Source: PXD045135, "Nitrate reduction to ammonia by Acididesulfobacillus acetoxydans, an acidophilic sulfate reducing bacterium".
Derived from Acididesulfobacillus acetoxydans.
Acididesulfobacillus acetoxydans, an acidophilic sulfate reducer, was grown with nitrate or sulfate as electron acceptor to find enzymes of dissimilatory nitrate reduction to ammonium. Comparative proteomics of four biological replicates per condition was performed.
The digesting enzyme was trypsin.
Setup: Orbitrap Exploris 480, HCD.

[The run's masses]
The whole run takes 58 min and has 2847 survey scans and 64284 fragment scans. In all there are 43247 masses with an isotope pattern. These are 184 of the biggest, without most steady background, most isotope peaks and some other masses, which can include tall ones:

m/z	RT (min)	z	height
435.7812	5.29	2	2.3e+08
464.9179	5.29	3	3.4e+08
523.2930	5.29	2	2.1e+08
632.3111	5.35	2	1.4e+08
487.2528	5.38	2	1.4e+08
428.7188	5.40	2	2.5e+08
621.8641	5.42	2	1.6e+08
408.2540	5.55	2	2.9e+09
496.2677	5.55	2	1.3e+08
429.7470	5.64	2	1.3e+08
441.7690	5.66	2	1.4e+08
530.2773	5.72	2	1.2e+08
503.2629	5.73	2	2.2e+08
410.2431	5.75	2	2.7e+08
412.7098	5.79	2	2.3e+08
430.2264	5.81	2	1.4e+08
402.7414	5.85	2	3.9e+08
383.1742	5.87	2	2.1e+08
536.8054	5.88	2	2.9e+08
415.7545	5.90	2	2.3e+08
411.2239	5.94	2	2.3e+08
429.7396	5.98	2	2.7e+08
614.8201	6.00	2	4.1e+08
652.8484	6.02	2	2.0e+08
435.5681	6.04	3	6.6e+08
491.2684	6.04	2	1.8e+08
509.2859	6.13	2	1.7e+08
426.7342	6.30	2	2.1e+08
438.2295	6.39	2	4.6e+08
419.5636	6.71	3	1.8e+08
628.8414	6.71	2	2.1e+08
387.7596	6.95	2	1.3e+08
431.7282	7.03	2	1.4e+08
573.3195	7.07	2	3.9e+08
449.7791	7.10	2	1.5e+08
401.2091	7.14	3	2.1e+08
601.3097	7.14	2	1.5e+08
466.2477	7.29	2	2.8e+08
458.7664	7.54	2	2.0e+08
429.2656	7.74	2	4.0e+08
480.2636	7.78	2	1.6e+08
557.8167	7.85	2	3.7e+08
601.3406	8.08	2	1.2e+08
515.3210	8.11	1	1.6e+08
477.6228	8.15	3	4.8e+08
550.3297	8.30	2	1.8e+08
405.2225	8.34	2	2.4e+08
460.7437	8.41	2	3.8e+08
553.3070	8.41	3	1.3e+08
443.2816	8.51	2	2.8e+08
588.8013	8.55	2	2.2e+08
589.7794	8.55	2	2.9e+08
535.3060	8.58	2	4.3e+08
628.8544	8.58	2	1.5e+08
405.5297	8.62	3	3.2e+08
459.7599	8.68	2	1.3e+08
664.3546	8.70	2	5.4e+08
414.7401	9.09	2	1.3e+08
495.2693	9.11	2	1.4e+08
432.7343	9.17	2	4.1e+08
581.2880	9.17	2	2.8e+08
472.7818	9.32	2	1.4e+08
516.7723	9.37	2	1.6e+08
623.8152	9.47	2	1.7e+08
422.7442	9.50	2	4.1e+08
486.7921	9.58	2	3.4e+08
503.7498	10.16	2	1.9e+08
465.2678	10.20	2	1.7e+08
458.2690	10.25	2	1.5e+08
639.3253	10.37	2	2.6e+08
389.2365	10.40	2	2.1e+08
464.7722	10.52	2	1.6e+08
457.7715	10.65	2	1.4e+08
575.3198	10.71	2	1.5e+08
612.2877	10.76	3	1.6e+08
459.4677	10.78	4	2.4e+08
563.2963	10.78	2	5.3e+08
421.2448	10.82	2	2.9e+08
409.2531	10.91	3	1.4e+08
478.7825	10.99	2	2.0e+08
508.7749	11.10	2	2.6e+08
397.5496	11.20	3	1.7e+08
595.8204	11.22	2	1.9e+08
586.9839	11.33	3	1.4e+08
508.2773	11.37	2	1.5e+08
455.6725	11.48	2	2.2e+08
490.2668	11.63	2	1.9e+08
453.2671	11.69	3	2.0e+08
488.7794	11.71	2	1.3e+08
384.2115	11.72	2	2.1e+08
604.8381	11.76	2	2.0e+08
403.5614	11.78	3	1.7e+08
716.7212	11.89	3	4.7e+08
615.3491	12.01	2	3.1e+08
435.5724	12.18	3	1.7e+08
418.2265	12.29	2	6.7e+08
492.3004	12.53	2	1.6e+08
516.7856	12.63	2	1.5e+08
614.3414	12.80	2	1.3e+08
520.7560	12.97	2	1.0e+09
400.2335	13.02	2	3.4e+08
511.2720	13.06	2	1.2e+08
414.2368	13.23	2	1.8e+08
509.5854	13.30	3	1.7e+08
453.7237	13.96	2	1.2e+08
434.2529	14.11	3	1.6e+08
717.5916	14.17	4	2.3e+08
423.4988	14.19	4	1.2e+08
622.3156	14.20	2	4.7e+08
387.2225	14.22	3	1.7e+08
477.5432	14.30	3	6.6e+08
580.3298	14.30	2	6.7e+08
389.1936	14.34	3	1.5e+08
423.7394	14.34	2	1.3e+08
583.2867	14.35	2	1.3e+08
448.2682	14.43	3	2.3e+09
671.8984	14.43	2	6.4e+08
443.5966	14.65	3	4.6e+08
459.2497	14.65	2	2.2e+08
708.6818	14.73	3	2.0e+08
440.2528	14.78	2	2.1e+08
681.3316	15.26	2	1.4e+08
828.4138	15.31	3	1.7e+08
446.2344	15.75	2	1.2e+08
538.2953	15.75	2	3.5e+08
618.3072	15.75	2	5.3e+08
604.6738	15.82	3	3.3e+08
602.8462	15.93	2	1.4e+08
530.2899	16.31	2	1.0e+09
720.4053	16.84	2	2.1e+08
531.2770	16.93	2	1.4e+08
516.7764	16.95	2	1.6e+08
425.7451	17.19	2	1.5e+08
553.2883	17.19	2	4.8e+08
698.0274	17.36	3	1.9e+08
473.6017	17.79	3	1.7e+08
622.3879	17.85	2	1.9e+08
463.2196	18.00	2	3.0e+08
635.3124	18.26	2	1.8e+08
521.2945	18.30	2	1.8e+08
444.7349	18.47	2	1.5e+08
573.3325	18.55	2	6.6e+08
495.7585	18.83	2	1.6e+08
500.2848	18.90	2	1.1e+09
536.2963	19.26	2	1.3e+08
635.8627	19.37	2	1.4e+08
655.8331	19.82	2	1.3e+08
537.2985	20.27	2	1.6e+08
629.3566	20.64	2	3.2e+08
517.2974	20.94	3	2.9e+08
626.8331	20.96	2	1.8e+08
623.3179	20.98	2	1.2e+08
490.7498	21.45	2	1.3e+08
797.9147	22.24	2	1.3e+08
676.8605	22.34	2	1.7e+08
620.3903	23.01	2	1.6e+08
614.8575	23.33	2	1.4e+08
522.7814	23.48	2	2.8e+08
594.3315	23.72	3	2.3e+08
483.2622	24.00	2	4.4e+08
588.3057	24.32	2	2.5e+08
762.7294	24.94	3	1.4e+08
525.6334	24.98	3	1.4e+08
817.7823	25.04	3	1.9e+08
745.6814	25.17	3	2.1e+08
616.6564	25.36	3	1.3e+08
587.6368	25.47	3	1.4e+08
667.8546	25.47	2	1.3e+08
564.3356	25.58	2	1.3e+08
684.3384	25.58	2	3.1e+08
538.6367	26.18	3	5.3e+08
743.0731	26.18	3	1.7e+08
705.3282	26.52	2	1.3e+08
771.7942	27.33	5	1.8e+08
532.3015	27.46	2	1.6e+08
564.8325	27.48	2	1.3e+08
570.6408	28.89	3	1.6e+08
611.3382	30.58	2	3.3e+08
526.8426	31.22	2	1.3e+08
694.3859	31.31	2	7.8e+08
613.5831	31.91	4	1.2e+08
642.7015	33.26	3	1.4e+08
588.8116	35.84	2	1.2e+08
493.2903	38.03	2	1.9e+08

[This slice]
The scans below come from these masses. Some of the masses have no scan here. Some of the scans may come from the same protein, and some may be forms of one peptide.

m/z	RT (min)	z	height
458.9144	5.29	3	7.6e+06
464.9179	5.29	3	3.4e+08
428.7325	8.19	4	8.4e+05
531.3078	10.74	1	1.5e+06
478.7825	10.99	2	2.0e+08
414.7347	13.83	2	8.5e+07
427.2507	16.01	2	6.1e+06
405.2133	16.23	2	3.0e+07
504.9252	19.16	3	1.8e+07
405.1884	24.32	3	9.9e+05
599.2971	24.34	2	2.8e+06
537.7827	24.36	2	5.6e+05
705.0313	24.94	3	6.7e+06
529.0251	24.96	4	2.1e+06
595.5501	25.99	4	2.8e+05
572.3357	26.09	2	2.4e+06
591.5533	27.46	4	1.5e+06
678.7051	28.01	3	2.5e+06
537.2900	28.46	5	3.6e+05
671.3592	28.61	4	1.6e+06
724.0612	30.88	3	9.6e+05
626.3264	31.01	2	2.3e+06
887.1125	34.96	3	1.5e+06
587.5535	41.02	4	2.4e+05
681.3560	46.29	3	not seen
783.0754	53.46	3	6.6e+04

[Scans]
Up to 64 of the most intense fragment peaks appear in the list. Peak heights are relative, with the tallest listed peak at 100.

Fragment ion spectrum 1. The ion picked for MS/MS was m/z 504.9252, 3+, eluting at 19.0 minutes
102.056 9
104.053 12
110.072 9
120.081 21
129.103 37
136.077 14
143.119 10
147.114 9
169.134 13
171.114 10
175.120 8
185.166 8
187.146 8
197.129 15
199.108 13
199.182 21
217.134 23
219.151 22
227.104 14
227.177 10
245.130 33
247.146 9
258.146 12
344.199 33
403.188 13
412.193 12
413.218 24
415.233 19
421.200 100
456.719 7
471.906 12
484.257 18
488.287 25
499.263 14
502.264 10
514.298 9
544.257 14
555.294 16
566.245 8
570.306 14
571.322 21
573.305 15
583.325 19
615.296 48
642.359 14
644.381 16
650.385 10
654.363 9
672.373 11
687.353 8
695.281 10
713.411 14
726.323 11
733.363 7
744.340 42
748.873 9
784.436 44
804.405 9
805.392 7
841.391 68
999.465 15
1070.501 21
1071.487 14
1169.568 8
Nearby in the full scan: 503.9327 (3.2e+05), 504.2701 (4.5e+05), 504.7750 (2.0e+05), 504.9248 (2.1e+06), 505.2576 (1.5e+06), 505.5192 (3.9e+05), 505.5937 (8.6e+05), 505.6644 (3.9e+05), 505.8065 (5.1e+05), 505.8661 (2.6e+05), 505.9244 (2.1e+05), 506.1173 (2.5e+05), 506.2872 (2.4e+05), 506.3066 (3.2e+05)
Matched peaks:
147.114	y1
413.218	y3
544.257	y4
615.296	y5
744.340	y6
841.391	y7
421.200	y7++
456.719	y8++
999.465	y9
1070.501	y10
1169.568	y11
197.129	b2
344.199	b3
672.373	b7
129.103	y1-H2O
258.146	y2-H2O
726.323	y6-H2O
412.193	y7-H2O++
583.325	b6-H2O
654.363	b7-H2O
169.134	a2
644.381	a7
143.119	int VA-CO
171.114	int VA
199.108	int PE-CO
217.134	int PF-CO
219.151	int FV-CO
227.104	int PE
245.130	int PF
247.146	int FV
566.245	int PEAMH
573.305	int PFVASA
695.281	int PEAMHE
102.056	imm E
104.053	imm M
110.072	imm H
120.081	imm F
Shortlist:
1. VPFVASAPEAMHEK (99%)
Source protein: Carbon monoxide dehydrogenase (DEACI_1305, A0A8S0WZ83)
Likely also present: RVGADAYAKDAQQGVELAR (4+, m/z 505.26): y1 175.120, y4 488.287, b5 499.263, b6 570.306, b7 733.363, b8 804.405

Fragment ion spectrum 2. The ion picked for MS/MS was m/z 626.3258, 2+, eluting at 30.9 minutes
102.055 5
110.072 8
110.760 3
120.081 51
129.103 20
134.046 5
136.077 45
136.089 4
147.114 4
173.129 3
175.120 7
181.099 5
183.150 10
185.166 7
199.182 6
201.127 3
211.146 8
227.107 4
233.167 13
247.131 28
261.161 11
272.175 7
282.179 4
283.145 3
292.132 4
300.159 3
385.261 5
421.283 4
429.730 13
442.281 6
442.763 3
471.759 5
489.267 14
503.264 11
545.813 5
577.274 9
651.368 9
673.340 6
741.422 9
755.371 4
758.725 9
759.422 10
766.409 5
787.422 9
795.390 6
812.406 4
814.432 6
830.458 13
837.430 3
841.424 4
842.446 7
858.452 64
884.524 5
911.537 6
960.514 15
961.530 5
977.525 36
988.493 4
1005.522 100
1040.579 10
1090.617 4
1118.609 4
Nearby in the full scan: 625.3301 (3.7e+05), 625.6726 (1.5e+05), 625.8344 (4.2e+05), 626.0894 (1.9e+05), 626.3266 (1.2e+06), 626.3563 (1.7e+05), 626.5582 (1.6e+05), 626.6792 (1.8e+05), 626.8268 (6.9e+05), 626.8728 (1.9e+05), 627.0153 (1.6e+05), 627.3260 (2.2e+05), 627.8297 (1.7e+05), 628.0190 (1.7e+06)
Matched peaks:
134.046	y1
247.131	y2
960.514	y8
292.132	b2
577.274	b4
787.422	b6
858.452	b7
429.730	b7++
1005.522	b8
503.264	b8++
1118.609	b9
471.759	y8-H2O++
841.424	b7-NH3
988.493	b8-NH3
759.422	a6
830.458	a7
977.525	a8
1090.617	a9
183.150	int PL-CO
211.146	int PL
233.167	int FL-CO
261.161	int FL
102.055	imm E
120.081	imm F
136.077	imm Y
Shortlist:
1. YQERPLAFLD (99%)
Source protein: Carbon monoxide dehydrogenase (DEACI_1305, A0A8S0WZ83)

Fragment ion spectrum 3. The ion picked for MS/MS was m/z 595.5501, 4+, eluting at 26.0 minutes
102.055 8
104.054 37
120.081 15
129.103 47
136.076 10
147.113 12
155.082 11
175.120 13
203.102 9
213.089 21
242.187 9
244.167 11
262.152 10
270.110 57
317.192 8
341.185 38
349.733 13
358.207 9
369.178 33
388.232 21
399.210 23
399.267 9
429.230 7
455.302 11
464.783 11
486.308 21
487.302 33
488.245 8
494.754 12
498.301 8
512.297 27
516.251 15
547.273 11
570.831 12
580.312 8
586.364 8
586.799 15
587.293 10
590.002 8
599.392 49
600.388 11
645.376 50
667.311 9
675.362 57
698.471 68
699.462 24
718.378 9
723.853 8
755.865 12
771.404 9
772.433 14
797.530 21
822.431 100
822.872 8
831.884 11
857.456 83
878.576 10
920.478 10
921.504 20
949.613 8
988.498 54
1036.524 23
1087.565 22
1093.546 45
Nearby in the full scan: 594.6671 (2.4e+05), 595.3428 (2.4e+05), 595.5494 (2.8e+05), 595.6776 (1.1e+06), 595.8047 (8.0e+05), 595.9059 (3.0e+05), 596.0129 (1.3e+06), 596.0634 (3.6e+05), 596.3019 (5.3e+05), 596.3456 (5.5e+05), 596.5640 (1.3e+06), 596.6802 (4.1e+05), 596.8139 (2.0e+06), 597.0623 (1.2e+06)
Matched peaks:
175.120	y1
317.192	y3
388.232	y4
487.302	y5
586.364	y6
667.311	b12++
723.853	b13++
831.884	b15++
822.872	b15-H2O++
102.055	imm E
104.054	imm M
Shortlist:
1. M(+15.99)VNIAM(+15.99)HGHNPVLSEMVVAAAR (70%)
2. MVNIAM(+15.99)HGHNPVLSEM(+15.99)VVAAAR (10%)
3. M(+15.99)VNIAMHGHNPVLSEM(+15.99)VVAAAR (5%)
Positional isomers that this scan does not fully resolve.
Source protein: Carbon monoxide dehydrogenase (DEACI_1305, A0A8S0WZ83)
Likely also present: IREVFPDMVVLKNPK (3+, m/z 595.68): y1 147.113, y2 244.167, y3 358.207, y4 486.308, b4 498.301, y5 599.392, b5 645.376, y7 797.530, b7 857.456, b8 988.498, b9 1087.565

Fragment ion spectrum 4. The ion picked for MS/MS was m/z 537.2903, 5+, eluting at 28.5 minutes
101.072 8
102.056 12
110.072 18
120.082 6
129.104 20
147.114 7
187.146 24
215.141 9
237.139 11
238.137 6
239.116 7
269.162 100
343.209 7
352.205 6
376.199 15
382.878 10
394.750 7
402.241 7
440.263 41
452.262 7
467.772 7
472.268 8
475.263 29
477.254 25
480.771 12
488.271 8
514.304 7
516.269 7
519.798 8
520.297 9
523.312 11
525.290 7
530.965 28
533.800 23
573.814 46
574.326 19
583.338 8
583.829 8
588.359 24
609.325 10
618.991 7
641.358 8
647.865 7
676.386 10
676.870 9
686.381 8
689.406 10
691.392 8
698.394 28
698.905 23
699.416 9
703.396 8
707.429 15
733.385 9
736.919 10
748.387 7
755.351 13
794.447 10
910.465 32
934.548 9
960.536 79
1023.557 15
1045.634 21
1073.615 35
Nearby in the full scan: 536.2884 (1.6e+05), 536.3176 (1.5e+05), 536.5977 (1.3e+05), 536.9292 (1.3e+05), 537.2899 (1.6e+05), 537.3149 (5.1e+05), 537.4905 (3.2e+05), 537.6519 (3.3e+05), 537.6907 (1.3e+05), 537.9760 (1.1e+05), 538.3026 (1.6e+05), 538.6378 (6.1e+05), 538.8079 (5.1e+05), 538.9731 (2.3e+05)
Matched peaks:
147.114	y1
402.241	y4
215.141	y6+++
934.548	y8
467.772	y8++
525.290	y9++
573.814	y10++
382.878	y10+++
609.325	y11++
237.139	b2
477.254	b8++
533.800	b9++
583.338	b10++
647.865	b11++
733.385	b13++
129.104	y1-H2O
574.326	b10-H2O++
101.072	imm Q
102.056	imm E
110.072	imm H
Shortlist:
1. HVLHTVHELVEGNAPDYQIKSPAK (90%)
Source protein: Carbon monoxide dehydrogenase (DEACI_1305, A0A8S0WZ83)
Likely also present: TLGRFQLSGIPPAPR (3+, m/z 537.31): y3 343.209, y4 440.263, b6 703.396, y7 707.429, b9 960.536, b10 1073.615

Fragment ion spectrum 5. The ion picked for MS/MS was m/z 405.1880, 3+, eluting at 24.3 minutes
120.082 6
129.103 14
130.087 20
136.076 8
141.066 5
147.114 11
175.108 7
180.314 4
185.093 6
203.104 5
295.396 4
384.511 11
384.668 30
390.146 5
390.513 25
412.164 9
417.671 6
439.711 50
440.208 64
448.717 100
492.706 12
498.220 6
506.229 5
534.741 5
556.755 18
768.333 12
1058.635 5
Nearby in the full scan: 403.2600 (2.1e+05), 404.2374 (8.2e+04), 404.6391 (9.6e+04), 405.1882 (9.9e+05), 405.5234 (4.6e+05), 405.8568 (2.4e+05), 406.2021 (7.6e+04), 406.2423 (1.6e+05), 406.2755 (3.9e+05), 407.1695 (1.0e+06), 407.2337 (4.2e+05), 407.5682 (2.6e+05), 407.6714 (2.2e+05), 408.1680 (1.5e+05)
Matched peaks:
147.114	y1
448.717	y8++
506.229	y9++
556.755	y10++
203.104	b2
129.103	y1-H2O
130.087	y1-NH3
439.711	y8-H2O++
440.208	y8-NH3++
185.093	b2-H2O
175.108	a2
Shortlist:
1. TTDPGALEMLK + a calcium ion in place of two protons (+37.947 Da) (site open) (40%)
Source protein: Carbon monoxide dehydrogenase (DEACI_1305, A0A8S0WZ83), if the peptide is right

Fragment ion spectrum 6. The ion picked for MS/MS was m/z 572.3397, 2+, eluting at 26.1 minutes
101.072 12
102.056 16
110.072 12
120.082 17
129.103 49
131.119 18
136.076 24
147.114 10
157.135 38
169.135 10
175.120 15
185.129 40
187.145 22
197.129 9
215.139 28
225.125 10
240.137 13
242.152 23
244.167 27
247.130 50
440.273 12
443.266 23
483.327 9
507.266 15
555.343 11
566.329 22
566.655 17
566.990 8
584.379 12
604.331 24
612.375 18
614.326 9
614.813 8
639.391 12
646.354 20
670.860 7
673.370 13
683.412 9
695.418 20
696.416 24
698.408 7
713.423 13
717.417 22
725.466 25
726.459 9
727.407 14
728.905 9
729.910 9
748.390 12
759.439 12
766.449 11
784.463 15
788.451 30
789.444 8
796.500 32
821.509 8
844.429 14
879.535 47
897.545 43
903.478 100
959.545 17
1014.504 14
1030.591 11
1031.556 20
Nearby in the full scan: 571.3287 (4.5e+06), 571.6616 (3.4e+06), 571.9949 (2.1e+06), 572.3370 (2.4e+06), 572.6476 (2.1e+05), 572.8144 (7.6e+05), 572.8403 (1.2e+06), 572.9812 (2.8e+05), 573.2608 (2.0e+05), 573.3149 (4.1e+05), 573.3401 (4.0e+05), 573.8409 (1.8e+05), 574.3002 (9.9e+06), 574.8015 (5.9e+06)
Matched peaks:
247.130	y2
959.545	y9
1030.591	y10
185.129	b2
612.375	b6
725.466	b7
796.500	b8
897.545	b9
879.535	b9-H2O
440.273	b9-H2O++
157.135	a2
584.379	a6
242.152	int GIA
102.056	imm E
Shortlist:
1. LAEKLGIATLD (99%)
Source protein: Carbon monoxide dehydrogenase (DEACI_1305, A0A8S0WZ83)

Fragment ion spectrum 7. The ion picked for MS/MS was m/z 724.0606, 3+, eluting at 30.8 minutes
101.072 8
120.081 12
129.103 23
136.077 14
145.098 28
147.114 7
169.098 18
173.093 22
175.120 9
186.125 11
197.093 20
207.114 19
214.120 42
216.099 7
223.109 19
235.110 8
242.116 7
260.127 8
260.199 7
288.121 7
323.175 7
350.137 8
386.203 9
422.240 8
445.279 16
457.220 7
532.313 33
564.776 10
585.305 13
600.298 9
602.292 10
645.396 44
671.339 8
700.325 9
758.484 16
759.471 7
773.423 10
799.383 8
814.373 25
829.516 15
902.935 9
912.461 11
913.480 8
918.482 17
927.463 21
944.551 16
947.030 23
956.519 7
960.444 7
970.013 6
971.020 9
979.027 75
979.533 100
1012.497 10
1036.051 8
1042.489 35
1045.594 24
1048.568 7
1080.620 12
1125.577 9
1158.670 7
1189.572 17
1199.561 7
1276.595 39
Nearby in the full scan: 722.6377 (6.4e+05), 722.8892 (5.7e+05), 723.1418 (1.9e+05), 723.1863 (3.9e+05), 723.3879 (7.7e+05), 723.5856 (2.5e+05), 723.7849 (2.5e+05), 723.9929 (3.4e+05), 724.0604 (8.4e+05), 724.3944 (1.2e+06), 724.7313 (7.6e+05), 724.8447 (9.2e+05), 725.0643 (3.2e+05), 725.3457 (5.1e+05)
Matched peaks:
147.114	y1
260.199	y2
445.279	y4
532.313	y5
645.396	y6
758.484	y7
829.516	y8
944.551	y9
1045.594	y10
1158.670	y11
979.027	y18++
1036.051	y19++
214.120	b2
457.220	b8++
1012.497	b9
1125.577	b10
671.339	b12++
129.103	y1-H2O
947.030	y18-CH4SO++
970.013	y18-H2O++
197.093	b2-NH3
186.125	a2
288.121	int TDA
386.203	int LSGQ
101.072	imm Q
979.533	y18++ 13C
Shortlist:
1. VNPDRPM(+15.99)SVLTDAILSGQLK (99%)
Source protein: Carbon monoxide dehydrogenase (DEACI_1305, A0A8S0WZ83)
Likely also present: TASFDLNDYGFAK (2+, m/z 724.84): b2 173.093, b3 260.127, y4 422.240, y5 585.305, y7 814.373, y8 927.463, y9 1042.489, y11 1276.595

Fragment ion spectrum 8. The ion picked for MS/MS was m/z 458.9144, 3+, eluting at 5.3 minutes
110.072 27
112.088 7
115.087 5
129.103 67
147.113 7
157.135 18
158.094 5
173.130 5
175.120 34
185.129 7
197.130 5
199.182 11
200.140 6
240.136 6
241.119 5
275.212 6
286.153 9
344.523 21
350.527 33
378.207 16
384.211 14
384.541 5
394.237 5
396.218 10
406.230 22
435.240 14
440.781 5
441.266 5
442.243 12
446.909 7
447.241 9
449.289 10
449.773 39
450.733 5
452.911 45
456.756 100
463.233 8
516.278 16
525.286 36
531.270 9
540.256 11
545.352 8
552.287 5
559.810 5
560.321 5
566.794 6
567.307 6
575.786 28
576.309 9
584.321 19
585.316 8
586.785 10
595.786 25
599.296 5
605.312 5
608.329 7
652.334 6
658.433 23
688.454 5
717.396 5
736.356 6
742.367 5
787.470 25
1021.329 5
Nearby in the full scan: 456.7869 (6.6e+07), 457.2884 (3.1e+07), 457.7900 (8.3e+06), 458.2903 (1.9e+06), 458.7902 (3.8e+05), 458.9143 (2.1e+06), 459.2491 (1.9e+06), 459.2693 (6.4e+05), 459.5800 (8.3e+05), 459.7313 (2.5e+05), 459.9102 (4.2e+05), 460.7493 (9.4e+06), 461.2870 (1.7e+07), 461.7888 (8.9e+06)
Matched peaks:
175.120	y1
584.321	y6
406.230	y8++
456.756	y9++
525.286	y10++
350.527	y10+++
378.207	y11+++
463.233	b4
396.218	b7++
552.287	b11++
158.094	y1-NH3
516.278	y10-H2O++
435.240	a4
452.911	p-H2O+++
110.072	imm H
112.088	imm R-NH3
Shortlist:
1. ELT(-18.01)HTARPSGAPR (55%)
2. E(-18.01)LTHTARPSGAPR (30%)
Positional isomers that this scan does not fully resolve.
Source protein: Carbon monoxide dehydrogenase (DEACI_1305, A0A8S0WZ83)

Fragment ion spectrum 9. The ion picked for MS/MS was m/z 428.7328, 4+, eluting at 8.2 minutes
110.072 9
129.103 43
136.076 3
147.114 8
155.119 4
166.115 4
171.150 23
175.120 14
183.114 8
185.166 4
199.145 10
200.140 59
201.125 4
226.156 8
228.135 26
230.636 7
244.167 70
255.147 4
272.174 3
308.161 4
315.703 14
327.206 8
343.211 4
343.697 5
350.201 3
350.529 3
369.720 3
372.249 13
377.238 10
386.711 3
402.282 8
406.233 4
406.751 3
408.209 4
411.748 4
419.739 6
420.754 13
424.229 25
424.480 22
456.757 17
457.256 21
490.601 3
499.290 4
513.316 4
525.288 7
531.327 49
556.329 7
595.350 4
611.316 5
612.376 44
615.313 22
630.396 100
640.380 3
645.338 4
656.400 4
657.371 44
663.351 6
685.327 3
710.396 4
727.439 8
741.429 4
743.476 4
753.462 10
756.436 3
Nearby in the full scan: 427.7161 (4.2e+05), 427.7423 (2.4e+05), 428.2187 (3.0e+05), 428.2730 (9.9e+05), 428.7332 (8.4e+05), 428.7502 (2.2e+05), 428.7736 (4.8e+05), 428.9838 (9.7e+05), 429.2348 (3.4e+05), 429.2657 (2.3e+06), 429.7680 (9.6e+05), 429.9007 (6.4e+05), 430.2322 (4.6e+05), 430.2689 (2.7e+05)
Matched peaks:
175.120	y1
272.174	y2
343.211	y3
406.233	y8++
456.757	y9++
525.288	y10++
350.529	y10+++
663.351	b5
255.147	y2-NH3
645.338	b5-H2O
424.229	p-H2O++++
424.480	p-NH3++++
110.072	imm H
136.076	imm Y
Shortlist:
1. YRELTHTARPSGAPR (90%)
Source protein: Carbon monoxide dehydrogenase (DEACI_1305, A0A8S0WZ83)

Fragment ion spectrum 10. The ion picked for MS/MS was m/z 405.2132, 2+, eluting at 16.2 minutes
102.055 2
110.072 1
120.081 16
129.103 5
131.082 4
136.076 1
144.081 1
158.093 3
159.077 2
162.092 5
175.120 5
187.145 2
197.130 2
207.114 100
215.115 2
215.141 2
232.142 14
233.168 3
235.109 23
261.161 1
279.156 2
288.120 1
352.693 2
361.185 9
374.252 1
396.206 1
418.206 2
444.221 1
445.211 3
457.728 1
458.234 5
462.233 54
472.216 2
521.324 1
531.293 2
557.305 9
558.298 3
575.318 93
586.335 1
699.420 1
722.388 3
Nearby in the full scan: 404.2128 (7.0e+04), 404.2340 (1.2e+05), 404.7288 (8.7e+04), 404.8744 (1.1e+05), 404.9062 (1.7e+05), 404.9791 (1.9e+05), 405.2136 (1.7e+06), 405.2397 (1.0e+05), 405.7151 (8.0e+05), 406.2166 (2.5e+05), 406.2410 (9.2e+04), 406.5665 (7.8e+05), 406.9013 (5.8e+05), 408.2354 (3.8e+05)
Matched peaks:
175.120	y1
232.142	y2
361.185	y3
462.233	y4
575.318	y5
722.388	y6
235.109	b2
158.093	y1-NH3
215.115	y2-NH3
444.221	y4-H2O
445.211	y4-NH3
557.305	y5-H2O
279.156	y5-H2O++
352.693	y6-H2O++
207.114	a2
396.206	p-H2O++
187.145	int LT-CO
197.130	int LT-H2O
215.141	int LT
233.168	int FL-CO
261.161	int FL
288.120	int TEG
102.055	imm E
120.081	imm F
Shortlist:
1. SFLTEGR (99%)
Source protein: Carbon monoxide dehydrogenase (DEACI_1305, A0A8S0WZ83)

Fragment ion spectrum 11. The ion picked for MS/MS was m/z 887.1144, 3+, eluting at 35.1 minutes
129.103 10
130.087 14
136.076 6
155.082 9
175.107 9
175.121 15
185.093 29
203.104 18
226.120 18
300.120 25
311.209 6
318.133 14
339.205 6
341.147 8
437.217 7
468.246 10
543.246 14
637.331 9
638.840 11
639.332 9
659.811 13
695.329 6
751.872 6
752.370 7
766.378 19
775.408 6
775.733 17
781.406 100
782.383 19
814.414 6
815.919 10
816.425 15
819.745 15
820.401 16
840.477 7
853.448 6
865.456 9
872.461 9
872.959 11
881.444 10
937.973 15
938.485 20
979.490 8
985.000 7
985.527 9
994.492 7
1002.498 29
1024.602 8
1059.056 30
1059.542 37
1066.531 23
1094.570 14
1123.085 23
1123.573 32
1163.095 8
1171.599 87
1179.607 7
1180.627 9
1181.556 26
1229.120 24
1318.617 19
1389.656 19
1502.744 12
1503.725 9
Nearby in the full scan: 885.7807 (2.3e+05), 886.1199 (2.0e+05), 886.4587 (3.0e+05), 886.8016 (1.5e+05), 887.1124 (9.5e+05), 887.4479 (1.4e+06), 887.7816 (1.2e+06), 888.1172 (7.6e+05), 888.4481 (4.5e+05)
Matched peaks:
175.121	y1
437.217	y3
637.331	y5
766.378	y6
865.456	y7
979.490	y8
1066.531	y9
1181.556	y10
1318.617	y11
659.811	y11++
1389.656	y12
695.329	y12++
1502.744	y13
751.872	y13++
815.919	y14++
872.461	y15++
937.973	y16++
1002.498	y17++
1059.056	y18++
1094.570	y19++
1123.085	y20++
1171.599	y21++
781.406	y21+++
1229.120	y22++
819.745	y22+++
203.104	b2
318.133	b3
543.246	b6
1163.095	y21-NH3++
185.093	b2-H2O
300.120	b3-H2O
938.485	b18-H2O++
175.107	a2
881.444	p-NH3+++
155.082	int PG
226.120	int PGA
339.205	int PGAL
341.147	int DPGA
468.246	int PGALE
752.370	y13++ 13C
816.425	y14++ 13C
872.959	y15++ 13C
Shortlist:
1. TTDPGALEMLKIAHDSNVETVFDR (99%)
Source protein: Carbon monoxide dehydrogenase (DEACI_1305, A0A8S0WZ83)

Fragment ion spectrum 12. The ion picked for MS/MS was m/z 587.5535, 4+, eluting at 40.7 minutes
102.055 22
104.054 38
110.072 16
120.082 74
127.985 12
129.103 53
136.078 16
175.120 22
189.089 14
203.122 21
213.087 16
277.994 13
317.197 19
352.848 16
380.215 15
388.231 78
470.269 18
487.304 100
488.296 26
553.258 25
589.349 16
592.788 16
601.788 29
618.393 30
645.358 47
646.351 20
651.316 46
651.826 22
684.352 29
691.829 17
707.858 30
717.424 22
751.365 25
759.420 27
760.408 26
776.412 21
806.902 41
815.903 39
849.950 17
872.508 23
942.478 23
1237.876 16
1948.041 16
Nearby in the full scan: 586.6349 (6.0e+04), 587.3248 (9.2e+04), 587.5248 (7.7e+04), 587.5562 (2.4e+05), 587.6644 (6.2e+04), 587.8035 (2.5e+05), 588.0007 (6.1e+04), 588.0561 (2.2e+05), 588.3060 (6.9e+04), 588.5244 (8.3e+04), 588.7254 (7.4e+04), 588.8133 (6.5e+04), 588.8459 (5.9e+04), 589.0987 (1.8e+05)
Matched peaks:
175.120	y1
317.197	y3
388.231	y4
487.304	y5
717.424	y7
553.258	b10++
601.788	b11++
651.316	b12++
707.858	b13++
751.365	b14++
815.903	b15++
470.269	y5-NH3
592.788	b11-H2O++
806.902	b15-H2O++
203.122	a2
102.055	imm E
104.054	imm M
110.072	imm H
Shortlist:
1. MVNIAMHGHNPVLSEMVVAAAR (90%)
Source protein: Carbon monoxide dehydrogenase (DEACI_1305, A0A8S0WZ83)

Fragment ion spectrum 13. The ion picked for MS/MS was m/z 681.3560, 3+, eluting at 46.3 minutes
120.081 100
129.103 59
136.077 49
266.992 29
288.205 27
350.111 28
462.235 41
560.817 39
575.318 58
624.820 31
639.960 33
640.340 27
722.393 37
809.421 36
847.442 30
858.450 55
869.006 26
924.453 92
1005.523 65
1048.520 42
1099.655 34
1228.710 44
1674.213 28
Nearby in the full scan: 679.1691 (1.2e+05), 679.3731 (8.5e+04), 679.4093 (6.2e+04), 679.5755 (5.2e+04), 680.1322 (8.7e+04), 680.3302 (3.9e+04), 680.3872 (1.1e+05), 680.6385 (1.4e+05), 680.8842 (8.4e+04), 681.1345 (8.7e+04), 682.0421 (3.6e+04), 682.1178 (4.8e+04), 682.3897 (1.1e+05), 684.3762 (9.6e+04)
Relative to scan 2, this peptide measures about 790.41 Da heavier. Recurring here: that scan's b7 and b8. Moved by the same mass: that scan's y1 to 924.453 (y8 here).
Matched peaks:
462.235	y4
575.318	y5
722.393	y6
809.421	y7
924.453	y8
858.450	b7
1005.523	b8
120.081	imm F
136.077	imm Y
Shortlist:
1. YQERPLAFLDSFLTEGR (90%)
Source protein: Carbon monoxide dehydrogenase (DEACI_1305, A0A8S0WZ83)

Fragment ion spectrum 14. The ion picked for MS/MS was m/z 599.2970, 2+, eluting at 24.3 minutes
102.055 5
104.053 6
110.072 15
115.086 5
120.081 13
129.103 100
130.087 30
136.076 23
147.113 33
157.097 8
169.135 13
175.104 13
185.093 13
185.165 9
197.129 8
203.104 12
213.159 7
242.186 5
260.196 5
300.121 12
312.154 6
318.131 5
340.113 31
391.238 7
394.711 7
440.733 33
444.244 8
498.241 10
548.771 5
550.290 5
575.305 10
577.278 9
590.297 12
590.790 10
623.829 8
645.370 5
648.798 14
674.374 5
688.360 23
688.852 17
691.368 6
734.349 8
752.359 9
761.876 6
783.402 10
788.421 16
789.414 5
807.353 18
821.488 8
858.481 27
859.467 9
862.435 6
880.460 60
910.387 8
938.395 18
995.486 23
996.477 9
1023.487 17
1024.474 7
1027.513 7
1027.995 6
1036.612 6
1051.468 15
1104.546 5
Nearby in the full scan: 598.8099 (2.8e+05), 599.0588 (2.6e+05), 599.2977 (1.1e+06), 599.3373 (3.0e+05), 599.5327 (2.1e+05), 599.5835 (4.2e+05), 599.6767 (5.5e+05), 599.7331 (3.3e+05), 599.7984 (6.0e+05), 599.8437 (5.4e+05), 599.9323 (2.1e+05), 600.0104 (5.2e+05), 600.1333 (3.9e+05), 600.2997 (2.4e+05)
Relative to scan 11, the neutral mass is about 1461.74 Da lighter. Shared peaks include scan 11's b2 and b3. Shifted by that mass, divided by the ion's charge: that scan's y21++ to 440.733 (y8++ here), y22++ to 498.241 (y9++ here).
Matched peaks:
147.113	y1
260.196	y2
391.238	y3
783.402	y7
880.460	y8
440.733	y8++
995.486	y9
498.241	y9++
548.771	y10++
203.104	b2
318.131	b3
807.353	b8
938.395	b9
1051.468	b10
129.103	y1-H2O
130.087	y1-NH3
242.186	y2-H2O
185.093	b2-H2O
300.121	b3-H2O
1023.487	a10
590.297	p-H2O++
590.790	p-NH3++
104.053	imm M
Shortlist:
1. TTDPGALEMLK + a sodium ion in place of a proton (+21.982 Da) (site open) (90%)
Source protein: Carbon monoxide dehydrogenase (DEACI_1305, A0A8S0WZ83)

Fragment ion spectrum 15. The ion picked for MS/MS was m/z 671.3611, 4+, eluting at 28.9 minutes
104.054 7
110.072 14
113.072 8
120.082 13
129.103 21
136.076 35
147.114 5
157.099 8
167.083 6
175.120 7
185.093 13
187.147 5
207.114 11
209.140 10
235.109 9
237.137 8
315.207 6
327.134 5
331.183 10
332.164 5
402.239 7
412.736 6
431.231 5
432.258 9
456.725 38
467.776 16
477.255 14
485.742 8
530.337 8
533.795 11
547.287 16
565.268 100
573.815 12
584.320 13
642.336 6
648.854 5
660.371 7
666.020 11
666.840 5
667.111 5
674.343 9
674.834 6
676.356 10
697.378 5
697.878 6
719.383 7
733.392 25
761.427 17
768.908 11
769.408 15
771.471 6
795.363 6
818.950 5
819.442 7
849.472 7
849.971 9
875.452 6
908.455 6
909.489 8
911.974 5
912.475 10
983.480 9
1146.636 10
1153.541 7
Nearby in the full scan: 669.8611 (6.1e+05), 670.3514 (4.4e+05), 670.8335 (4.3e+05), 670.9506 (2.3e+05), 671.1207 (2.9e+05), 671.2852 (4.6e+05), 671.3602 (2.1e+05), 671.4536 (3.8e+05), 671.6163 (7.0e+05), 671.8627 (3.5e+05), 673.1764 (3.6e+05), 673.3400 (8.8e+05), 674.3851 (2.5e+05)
The same neutral mass as scan 4, in a different charge state and at about the same time. Shared peaks include that scan's b2, b8++, b9++, b13++, y1, y4, y8++ and y10++.
Matched peaks:
147.114	y1
315.207	y3
402.239	y4
530.337	y5
771.471	y7
467.776	y8++
1146.636	y10
573.815	y10++
666.020	y18+++
237.137	b2
412.736	b7++
477.255	b8++
533.795	b9++
676.356	b12++
733.392	b13++
768.908	b14++
129.103	y1-H2O
209.140	a2
667.111	p-NH3++++
110.072	imm H
136.076	imm Y
769.408	b14++ 13C
Shortlist:
1. HVLHTVHELVEGNAPDYQIKSPAK (99%)
Source protein: Carbon monoxide dehydrogenase (DEACI_1305, A0A8S0WZ83)

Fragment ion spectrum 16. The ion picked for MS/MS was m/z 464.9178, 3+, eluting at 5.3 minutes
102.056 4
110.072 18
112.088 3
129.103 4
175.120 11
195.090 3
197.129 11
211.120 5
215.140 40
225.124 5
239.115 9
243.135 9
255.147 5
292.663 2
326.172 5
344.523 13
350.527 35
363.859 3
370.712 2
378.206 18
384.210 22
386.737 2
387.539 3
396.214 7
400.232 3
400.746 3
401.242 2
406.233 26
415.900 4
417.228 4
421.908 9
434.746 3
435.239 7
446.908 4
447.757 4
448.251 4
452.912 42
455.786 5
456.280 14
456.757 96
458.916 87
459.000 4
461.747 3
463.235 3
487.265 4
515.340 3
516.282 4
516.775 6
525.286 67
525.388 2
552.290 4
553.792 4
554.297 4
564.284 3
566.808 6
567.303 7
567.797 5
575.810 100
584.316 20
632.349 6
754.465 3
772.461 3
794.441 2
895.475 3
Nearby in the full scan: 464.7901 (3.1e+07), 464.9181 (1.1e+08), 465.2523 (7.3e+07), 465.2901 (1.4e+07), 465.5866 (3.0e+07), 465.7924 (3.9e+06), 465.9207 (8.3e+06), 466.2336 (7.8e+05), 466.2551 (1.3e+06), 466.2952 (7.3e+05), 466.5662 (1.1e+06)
Against scan 9, the neutral mass is about 319.17 Da lighter. The peaks in common include scan 9's y1, y8++, y9++, y10++ and y10+++.
Matched peaks:
175.120	y1
400.232	y4
487.265	y5
584.316	y6
292.663	y6++
370.712	y7++
406.233	y8++
456.757	y9++
525.286	y10++
350.527	y10+++
575.810	y11++
384.210	y11+++
632.349	y12++
243.135	b2
255.147	y2-NH3
895.475	y9-NH3
516.282	y10-H2O++
566.808	y11-H2O++
225.124	b2-H2O
326.172	b3-H2O
463.235	b4-H2O
564.284	b5-H2O
396.214	b7-H2O++
552.290	b11-H2O++
102.056	a1
215.140	a2
458.916	p-H2O+++
211.120	int TH-CO
239.115	int TH
110.072	imm H
112.088	imm R-NH3
Shortlist:
1. ELTHTARPSGAPR (99%)
Source protein: Carbon monoxide dehydrogenase (DEACI_1305, A0A8S0WZ83)

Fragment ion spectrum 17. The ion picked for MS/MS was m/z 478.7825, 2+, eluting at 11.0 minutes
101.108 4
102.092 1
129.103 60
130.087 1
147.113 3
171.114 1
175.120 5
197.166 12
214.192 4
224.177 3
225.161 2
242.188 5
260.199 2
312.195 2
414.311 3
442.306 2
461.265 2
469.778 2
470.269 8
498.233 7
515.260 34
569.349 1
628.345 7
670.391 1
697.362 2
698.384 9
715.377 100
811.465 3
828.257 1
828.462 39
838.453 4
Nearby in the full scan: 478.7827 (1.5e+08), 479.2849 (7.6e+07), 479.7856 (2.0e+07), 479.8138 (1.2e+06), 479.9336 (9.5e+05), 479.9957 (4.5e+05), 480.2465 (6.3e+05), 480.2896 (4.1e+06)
Matched peaks:
175.120	y1
515.260	y4
628.345	y5
715.377	y6
828.462	y7
242.188	b2
442.306	b4
498.233	y4-NH3
697.362	y6-H2O
224.177	b2-H2O
225.161	b2-NH3
312.195	b3-NH3
101.108	a1
214.192	a2
414.311	a4
469.778	p-H2O++
470.269	p-NH3++
Shortlist:
1. KISIPNER (99%)
Source protein: Carbon monoxide dehydrogenase (DEACI_1305, A0A8S0WZ83)

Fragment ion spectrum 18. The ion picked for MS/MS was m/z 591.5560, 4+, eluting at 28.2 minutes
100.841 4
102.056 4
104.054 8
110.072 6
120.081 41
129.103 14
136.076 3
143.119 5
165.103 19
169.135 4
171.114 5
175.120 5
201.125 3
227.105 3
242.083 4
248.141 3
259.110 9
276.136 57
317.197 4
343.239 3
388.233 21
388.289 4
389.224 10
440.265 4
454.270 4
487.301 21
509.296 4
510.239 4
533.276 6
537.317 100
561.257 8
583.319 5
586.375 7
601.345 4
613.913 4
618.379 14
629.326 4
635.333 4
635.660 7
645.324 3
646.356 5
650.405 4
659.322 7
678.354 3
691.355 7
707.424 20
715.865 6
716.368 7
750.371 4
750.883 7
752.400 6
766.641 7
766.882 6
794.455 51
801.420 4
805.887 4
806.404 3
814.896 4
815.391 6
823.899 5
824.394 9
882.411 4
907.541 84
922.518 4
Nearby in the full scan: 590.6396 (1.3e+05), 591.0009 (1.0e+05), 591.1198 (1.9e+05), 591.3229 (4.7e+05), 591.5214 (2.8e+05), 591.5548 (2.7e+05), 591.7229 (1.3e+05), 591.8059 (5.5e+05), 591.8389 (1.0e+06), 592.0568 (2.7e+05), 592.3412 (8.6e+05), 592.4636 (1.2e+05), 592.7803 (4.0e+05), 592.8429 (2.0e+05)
Compared with scan 12, the neutral mass is about 16.01 Da heavier. Shared peaks include that scan's y1, y3, y4 and y5. Shifted by that mass, divided by the ion's charge: scan 12's b10++ to 561.257, b12++ to 659.322, b13++ to 715.865, b15++ to 823.899.
Matched peaks:
175.120	y1
317.197	y3
388.233	y4
487.301	y5
586.375	y6
561.257	b10++
659.322	b12++
715.865	b13++
823.899	b15++
806.404	b8-CH4SO
750.371	b14-H2O++
814.896	b15-H2O++
815.391	b15-NH3++
102.056	imm E
104.054	imm M
110.072	imm H
716.368	b13++ 13C
824.394	b15++ 13C
Shortlist:
1. MVNIAM(+15.99)HGHNPVLSEMVVAAAR (55%)
2. M(+15.99)VNIAMHGHNPVLSEMVVAAAR (35%)
Positional isomers that this scan does not fully resolve.
Source protein: Carbon monoxide dehydrogenase (DEACI_1305, A0A8S0WZ83)
Likely also present: FQLSGIPPAPR (2+, m/z 591.84): b2 276.136, b3 389.224, y4 440.265, b5 533.276, y5 537.317, y6 650.405, y7 707.424, y8 794.455, y9 907.541

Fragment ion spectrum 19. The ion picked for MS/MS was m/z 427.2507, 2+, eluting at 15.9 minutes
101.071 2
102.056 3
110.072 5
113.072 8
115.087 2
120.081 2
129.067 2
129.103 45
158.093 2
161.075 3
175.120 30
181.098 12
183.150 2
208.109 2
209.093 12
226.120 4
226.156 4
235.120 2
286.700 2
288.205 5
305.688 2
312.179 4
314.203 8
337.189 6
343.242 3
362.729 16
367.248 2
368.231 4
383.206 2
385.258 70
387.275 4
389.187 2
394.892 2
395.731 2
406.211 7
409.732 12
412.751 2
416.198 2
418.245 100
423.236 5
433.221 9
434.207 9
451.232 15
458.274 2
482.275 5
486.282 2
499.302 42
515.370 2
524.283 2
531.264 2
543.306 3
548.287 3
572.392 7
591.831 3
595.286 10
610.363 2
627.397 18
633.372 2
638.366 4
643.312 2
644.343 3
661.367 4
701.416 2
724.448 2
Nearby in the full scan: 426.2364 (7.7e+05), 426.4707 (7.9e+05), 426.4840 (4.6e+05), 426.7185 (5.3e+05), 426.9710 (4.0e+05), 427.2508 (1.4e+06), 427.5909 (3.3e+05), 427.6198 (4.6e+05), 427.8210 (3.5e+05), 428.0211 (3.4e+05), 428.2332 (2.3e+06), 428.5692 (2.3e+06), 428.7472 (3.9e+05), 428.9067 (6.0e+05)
Matched peaks:
175.120	y1
288.205	y2
385.258	y3
499.302	y4
627.397	y5
314.203	y5++
724.448	y6
362.729	y6++
158.093	y1-NH3
367.248	y3-H2O
368.231	y3-NH3
482.275	y4-NH3
305.688	y5-NH3++
209.093	b2-H2O
337.189	b3-H2O
451.232	b4-H2O
226.120	b4-H2O++
548.287	b5-H2O
661.367	b6-H2O
102.056	a1
418.245	p-H2O++
226.156	int PK
Shortlist:
1. EPKNPLR (99%)
Source protein: Carbon monoxide dehydrogenase (DEACI_1305, A0A8S0WZ83)

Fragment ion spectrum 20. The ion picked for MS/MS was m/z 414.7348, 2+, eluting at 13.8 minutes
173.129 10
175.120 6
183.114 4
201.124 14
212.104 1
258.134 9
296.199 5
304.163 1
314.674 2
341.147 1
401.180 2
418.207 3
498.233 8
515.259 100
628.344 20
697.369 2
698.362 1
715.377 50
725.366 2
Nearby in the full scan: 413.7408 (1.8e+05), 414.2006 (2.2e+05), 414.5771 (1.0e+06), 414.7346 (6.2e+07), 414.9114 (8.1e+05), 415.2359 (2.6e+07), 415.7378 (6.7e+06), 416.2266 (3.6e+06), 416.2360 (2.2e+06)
Against scan 17, this peptide measures about 128.10 Da lighter. The peaks in common include scan 17's y1, y4, y5 and y6.
Matched peaks:
175.120	y1
304.163	y2
418.207	y3
515.259	y4
258.134	y4++
628.344	y5
314.674	y5++
715.377	y6
201.124	b2
401.180	y3-NH3
498.233	y4-NH3
697.369	y6-H2O
183.114	b2-H2O
296.199	b3-H2O
173.129	a2
212.104	int PN
341.147	int PNE
Shortlist:
1. ISIPNER (99%)
Source protein: Carbon monoxide dehydrogenase (DEACI_1305, A0A8S0WZ83)

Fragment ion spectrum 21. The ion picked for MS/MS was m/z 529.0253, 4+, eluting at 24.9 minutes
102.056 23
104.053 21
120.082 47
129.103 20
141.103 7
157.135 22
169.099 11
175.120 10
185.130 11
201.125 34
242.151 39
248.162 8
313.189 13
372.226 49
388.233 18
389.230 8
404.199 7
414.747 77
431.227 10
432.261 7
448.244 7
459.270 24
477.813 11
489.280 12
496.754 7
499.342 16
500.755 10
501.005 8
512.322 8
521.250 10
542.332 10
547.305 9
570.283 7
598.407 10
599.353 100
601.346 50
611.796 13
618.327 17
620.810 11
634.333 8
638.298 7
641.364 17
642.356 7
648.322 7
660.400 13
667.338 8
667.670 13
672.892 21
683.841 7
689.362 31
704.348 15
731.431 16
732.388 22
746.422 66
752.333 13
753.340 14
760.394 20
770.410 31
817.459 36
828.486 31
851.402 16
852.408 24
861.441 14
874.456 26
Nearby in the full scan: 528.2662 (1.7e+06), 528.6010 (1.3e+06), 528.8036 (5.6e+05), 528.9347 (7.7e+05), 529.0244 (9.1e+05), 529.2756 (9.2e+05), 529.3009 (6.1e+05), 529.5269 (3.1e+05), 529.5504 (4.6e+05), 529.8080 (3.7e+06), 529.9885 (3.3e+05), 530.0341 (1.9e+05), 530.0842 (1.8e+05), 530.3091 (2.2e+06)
Matched peaks:
489.280	y4
618.327	y5
689.362	y6
760.394	y7
861.441	y8
431.227	y8++
648.322	y12++
683.841	y13++
667.338	y19+++
500.755	y19++++
634.333	b6
129.103	y1-H2O
704.348	b14-NH3++
102.056	imm E
120.082	imm F
501.005	y19++++ 13C
667.670	y19+++ 13C
Shortlist:
1. IPSAQHLAFSAETAAEDARK (90%)
Source protein: Carbon monoxide dehydrogenase (DEACI_1305, A0A8S0WZ83)
Likely also present: GSHNLENVMAAAAAAR (3+, m/z 528.27): y1 175.120, y4 388.233, y5 459.270, y7 601.346, y8 732.388, b7 752.333, b8 851.402

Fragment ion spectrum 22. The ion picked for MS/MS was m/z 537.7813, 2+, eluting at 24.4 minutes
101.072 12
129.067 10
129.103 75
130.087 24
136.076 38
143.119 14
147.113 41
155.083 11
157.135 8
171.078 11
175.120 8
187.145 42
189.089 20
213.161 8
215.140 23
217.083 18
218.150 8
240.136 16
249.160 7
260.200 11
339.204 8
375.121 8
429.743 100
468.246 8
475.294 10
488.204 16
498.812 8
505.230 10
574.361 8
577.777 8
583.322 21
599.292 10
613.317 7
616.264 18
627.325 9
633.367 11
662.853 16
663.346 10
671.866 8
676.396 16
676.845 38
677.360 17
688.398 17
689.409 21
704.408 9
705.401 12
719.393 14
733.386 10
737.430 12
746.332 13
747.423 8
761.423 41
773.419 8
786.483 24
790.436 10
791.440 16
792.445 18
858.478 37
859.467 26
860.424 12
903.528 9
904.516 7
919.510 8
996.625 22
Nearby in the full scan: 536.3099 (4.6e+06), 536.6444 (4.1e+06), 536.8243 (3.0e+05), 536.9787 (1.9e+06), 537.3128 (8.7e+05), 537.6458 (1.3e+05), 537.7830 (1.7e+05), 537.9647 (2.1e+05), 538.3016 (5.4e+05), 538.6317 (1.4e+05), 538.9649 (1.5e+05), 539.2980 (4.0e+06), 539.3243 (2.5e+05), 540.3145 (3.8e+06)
Matched peaks:
147.113	y1
260.200	y2
633.367	y5
704.408	y6
761.423	y7
858.478	y8
429.743	y8++
217.083	b2
129.103	y1-H2O
130.087	y1-NH3
189.089	a2
339.204	int PGAL
468.246	int PGALE
599.292	int PGALEM
Shortlist:
1. TDPGALEMLK (99%)
Source protein: Carbon monoxide dehydrogenase (DEACI_1305, A0A8S0WZ83)

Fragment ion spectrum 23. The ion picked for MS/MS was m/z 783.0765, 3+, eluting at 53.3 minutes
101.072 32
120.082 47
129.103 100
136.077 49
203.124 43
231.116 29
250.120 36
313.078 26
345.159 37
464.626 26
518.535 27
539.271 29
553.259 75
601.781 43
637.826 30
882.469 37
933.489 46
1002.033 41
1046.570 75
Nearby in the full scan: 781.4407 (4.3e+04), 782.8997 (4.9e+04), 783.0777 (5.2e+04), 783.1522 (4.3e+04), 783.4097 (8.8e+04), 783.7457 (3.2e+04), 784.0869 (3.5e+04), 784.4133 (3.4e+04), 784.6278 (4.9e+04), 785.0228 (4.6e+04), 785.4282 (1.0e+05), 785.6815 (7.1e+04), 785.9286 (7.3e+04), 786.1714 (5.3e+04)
Matched peaks:
933.489	y9
1046.570	y10
1002.033	y19++
231.116	b2
345.159	b3
553.259	b10++
601.781	b11++
203.124	a2
Shortlist:
1. MVNIAMHGHNPVLSEMVVAAAR (90%)
Source protein: Carbon monoxide dehydrogenase (DEACI_1305, A0A8S0WZ83)

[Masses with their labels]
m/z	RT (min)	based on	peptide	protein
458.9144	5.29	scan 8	ELT(-18.01)HTARPSGAPR (site uncertain)	Carbon monoxide dehydrogenase (A0A8S0WZ83)
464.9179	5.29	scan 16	ELTHTARPSGAPR	Carbon monoxide dehydrogenase (A0A8S0WZ83)
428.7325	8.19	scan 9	YRELTHTARPSGAPR	Carbon monoxide dehydrogenase (A0A8S0WZ83)
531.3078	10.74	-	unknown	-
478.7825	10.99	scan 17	KISIPNER	Carbon monoxide dehydrogenase (A0A8S0WZ83)
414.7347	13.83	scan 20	ISIPNER	Carbon monoxide dehydrogenase (A0A8S0WZ83)
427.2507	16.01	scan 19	EPKNPLR	Carbon monoxide dehydrogenase (A0A8S0WZ83)
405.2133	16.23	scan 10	SFLTEGR	Carbon monoxide dehydrogenase (A0A8S0WZ83)
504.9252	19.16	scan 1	VPFVASAPEAMHEK	Carbon monoxide dehydrogenase (A0A8S0WZ83)
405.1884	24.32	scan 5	TTDPGALEMLK and a calcium ion in place of two protons (+37.947 Da), position not fixed by the fragments (only a guess)	Carbon monoxide dehydrogenase (A0A8S0WZ83), if the peptide is right
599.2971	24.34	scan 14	TTDPGALEMLK + a sodium ion in place of a proton (+21.982 Da) (site open)	Carbon monoxide dehydrogenase (A0A8S0WZ83)
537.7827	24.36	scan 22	TDPGALEMLK	Carbon monoxide dehydrogenase (A0A8S0WZ83)
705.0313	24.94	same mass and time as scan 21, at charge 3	IPSAQHLAFSAETAAEDARK	Carbon monoxide dehydrogenase (A0A8S0WZ83)
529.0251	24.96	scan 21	IPSAQHLAFSAETAAEDARK	Carbon monoxide dehydrogenase (A0A8S0WZ83)
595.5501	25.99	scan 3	M(+15.99)VNIAM(+15.99)HGHNPVLSEMVVAAAR (site uncertain)	Carbon monoxide dehydrogenase (A0A8S0WZ83)
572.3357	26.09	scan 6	LAEKLGIATLD	Carbon monoxide dehydrogenase (A0A8S0WZ83)
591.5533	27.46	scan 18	MVNIAM(+15.99)HGHNPVLSEMVVAAAR (site uncertain)	Carbon monoxide dehydrogenase (A0A8S0WZ83)
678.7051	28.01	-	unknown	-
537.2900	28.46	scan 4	HVLHTVHELVEGNAPDYQIKSPAK	Carbon monoxide dehydrogenase (A0A8S0WZ83)
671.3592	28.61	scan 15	HVLHTVHELVEGNAPDYQIKSPAK	Carbon monoxide dehydrogenase (A0A8S0WZ83)
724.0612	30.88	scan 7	VNPDRPM(+15.99)SVLTDAILSGQLK	Carbon monoxide dehydrogenase (A0A8S0WZ83)
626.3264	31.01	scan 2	YQERPLAFLD	Carbon monoxide dehydrogenase (A0A8S0WZ83)
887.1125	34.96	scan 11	TTDPGALEMLKIAHDSNVETVFDR	Carbon monoxide dehydrogenase (A0A8S0WZ83)
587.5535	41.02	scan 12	MVNIAMHGHNPVLSEMVVAAAR	Carbon monoxide dehydrogenase (A0A8S0WZ83)
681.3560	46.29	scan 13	YQERPLAFLDSFLTEGR	Carbon monoxide dehydrogenase (A0A8S0WZ83)
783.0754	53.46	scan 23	MVNIAMHGHNPVLSEMVVAAAR	Carbon monoxide dehydrogenase (A0A8S0WZ83)

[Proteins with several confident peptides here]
- Scans 1, 2, 3, 4, 6, 7, 8, 9, 10, 11, 12, 13, 14, 15, 16, 17, 18, 19, 20, 21, 22 and 23: 17 peptides of Carbon monoxide dehydrogenase (DEACI_1305, A0A8S0WZ83). These scans cover residues 4-18, 21-51, 119-142, 146-156, 177-193, 274-295, 379-398, 414-421, 440-459 and 572-585 of its 672 residues. Scan 5 may belong here too.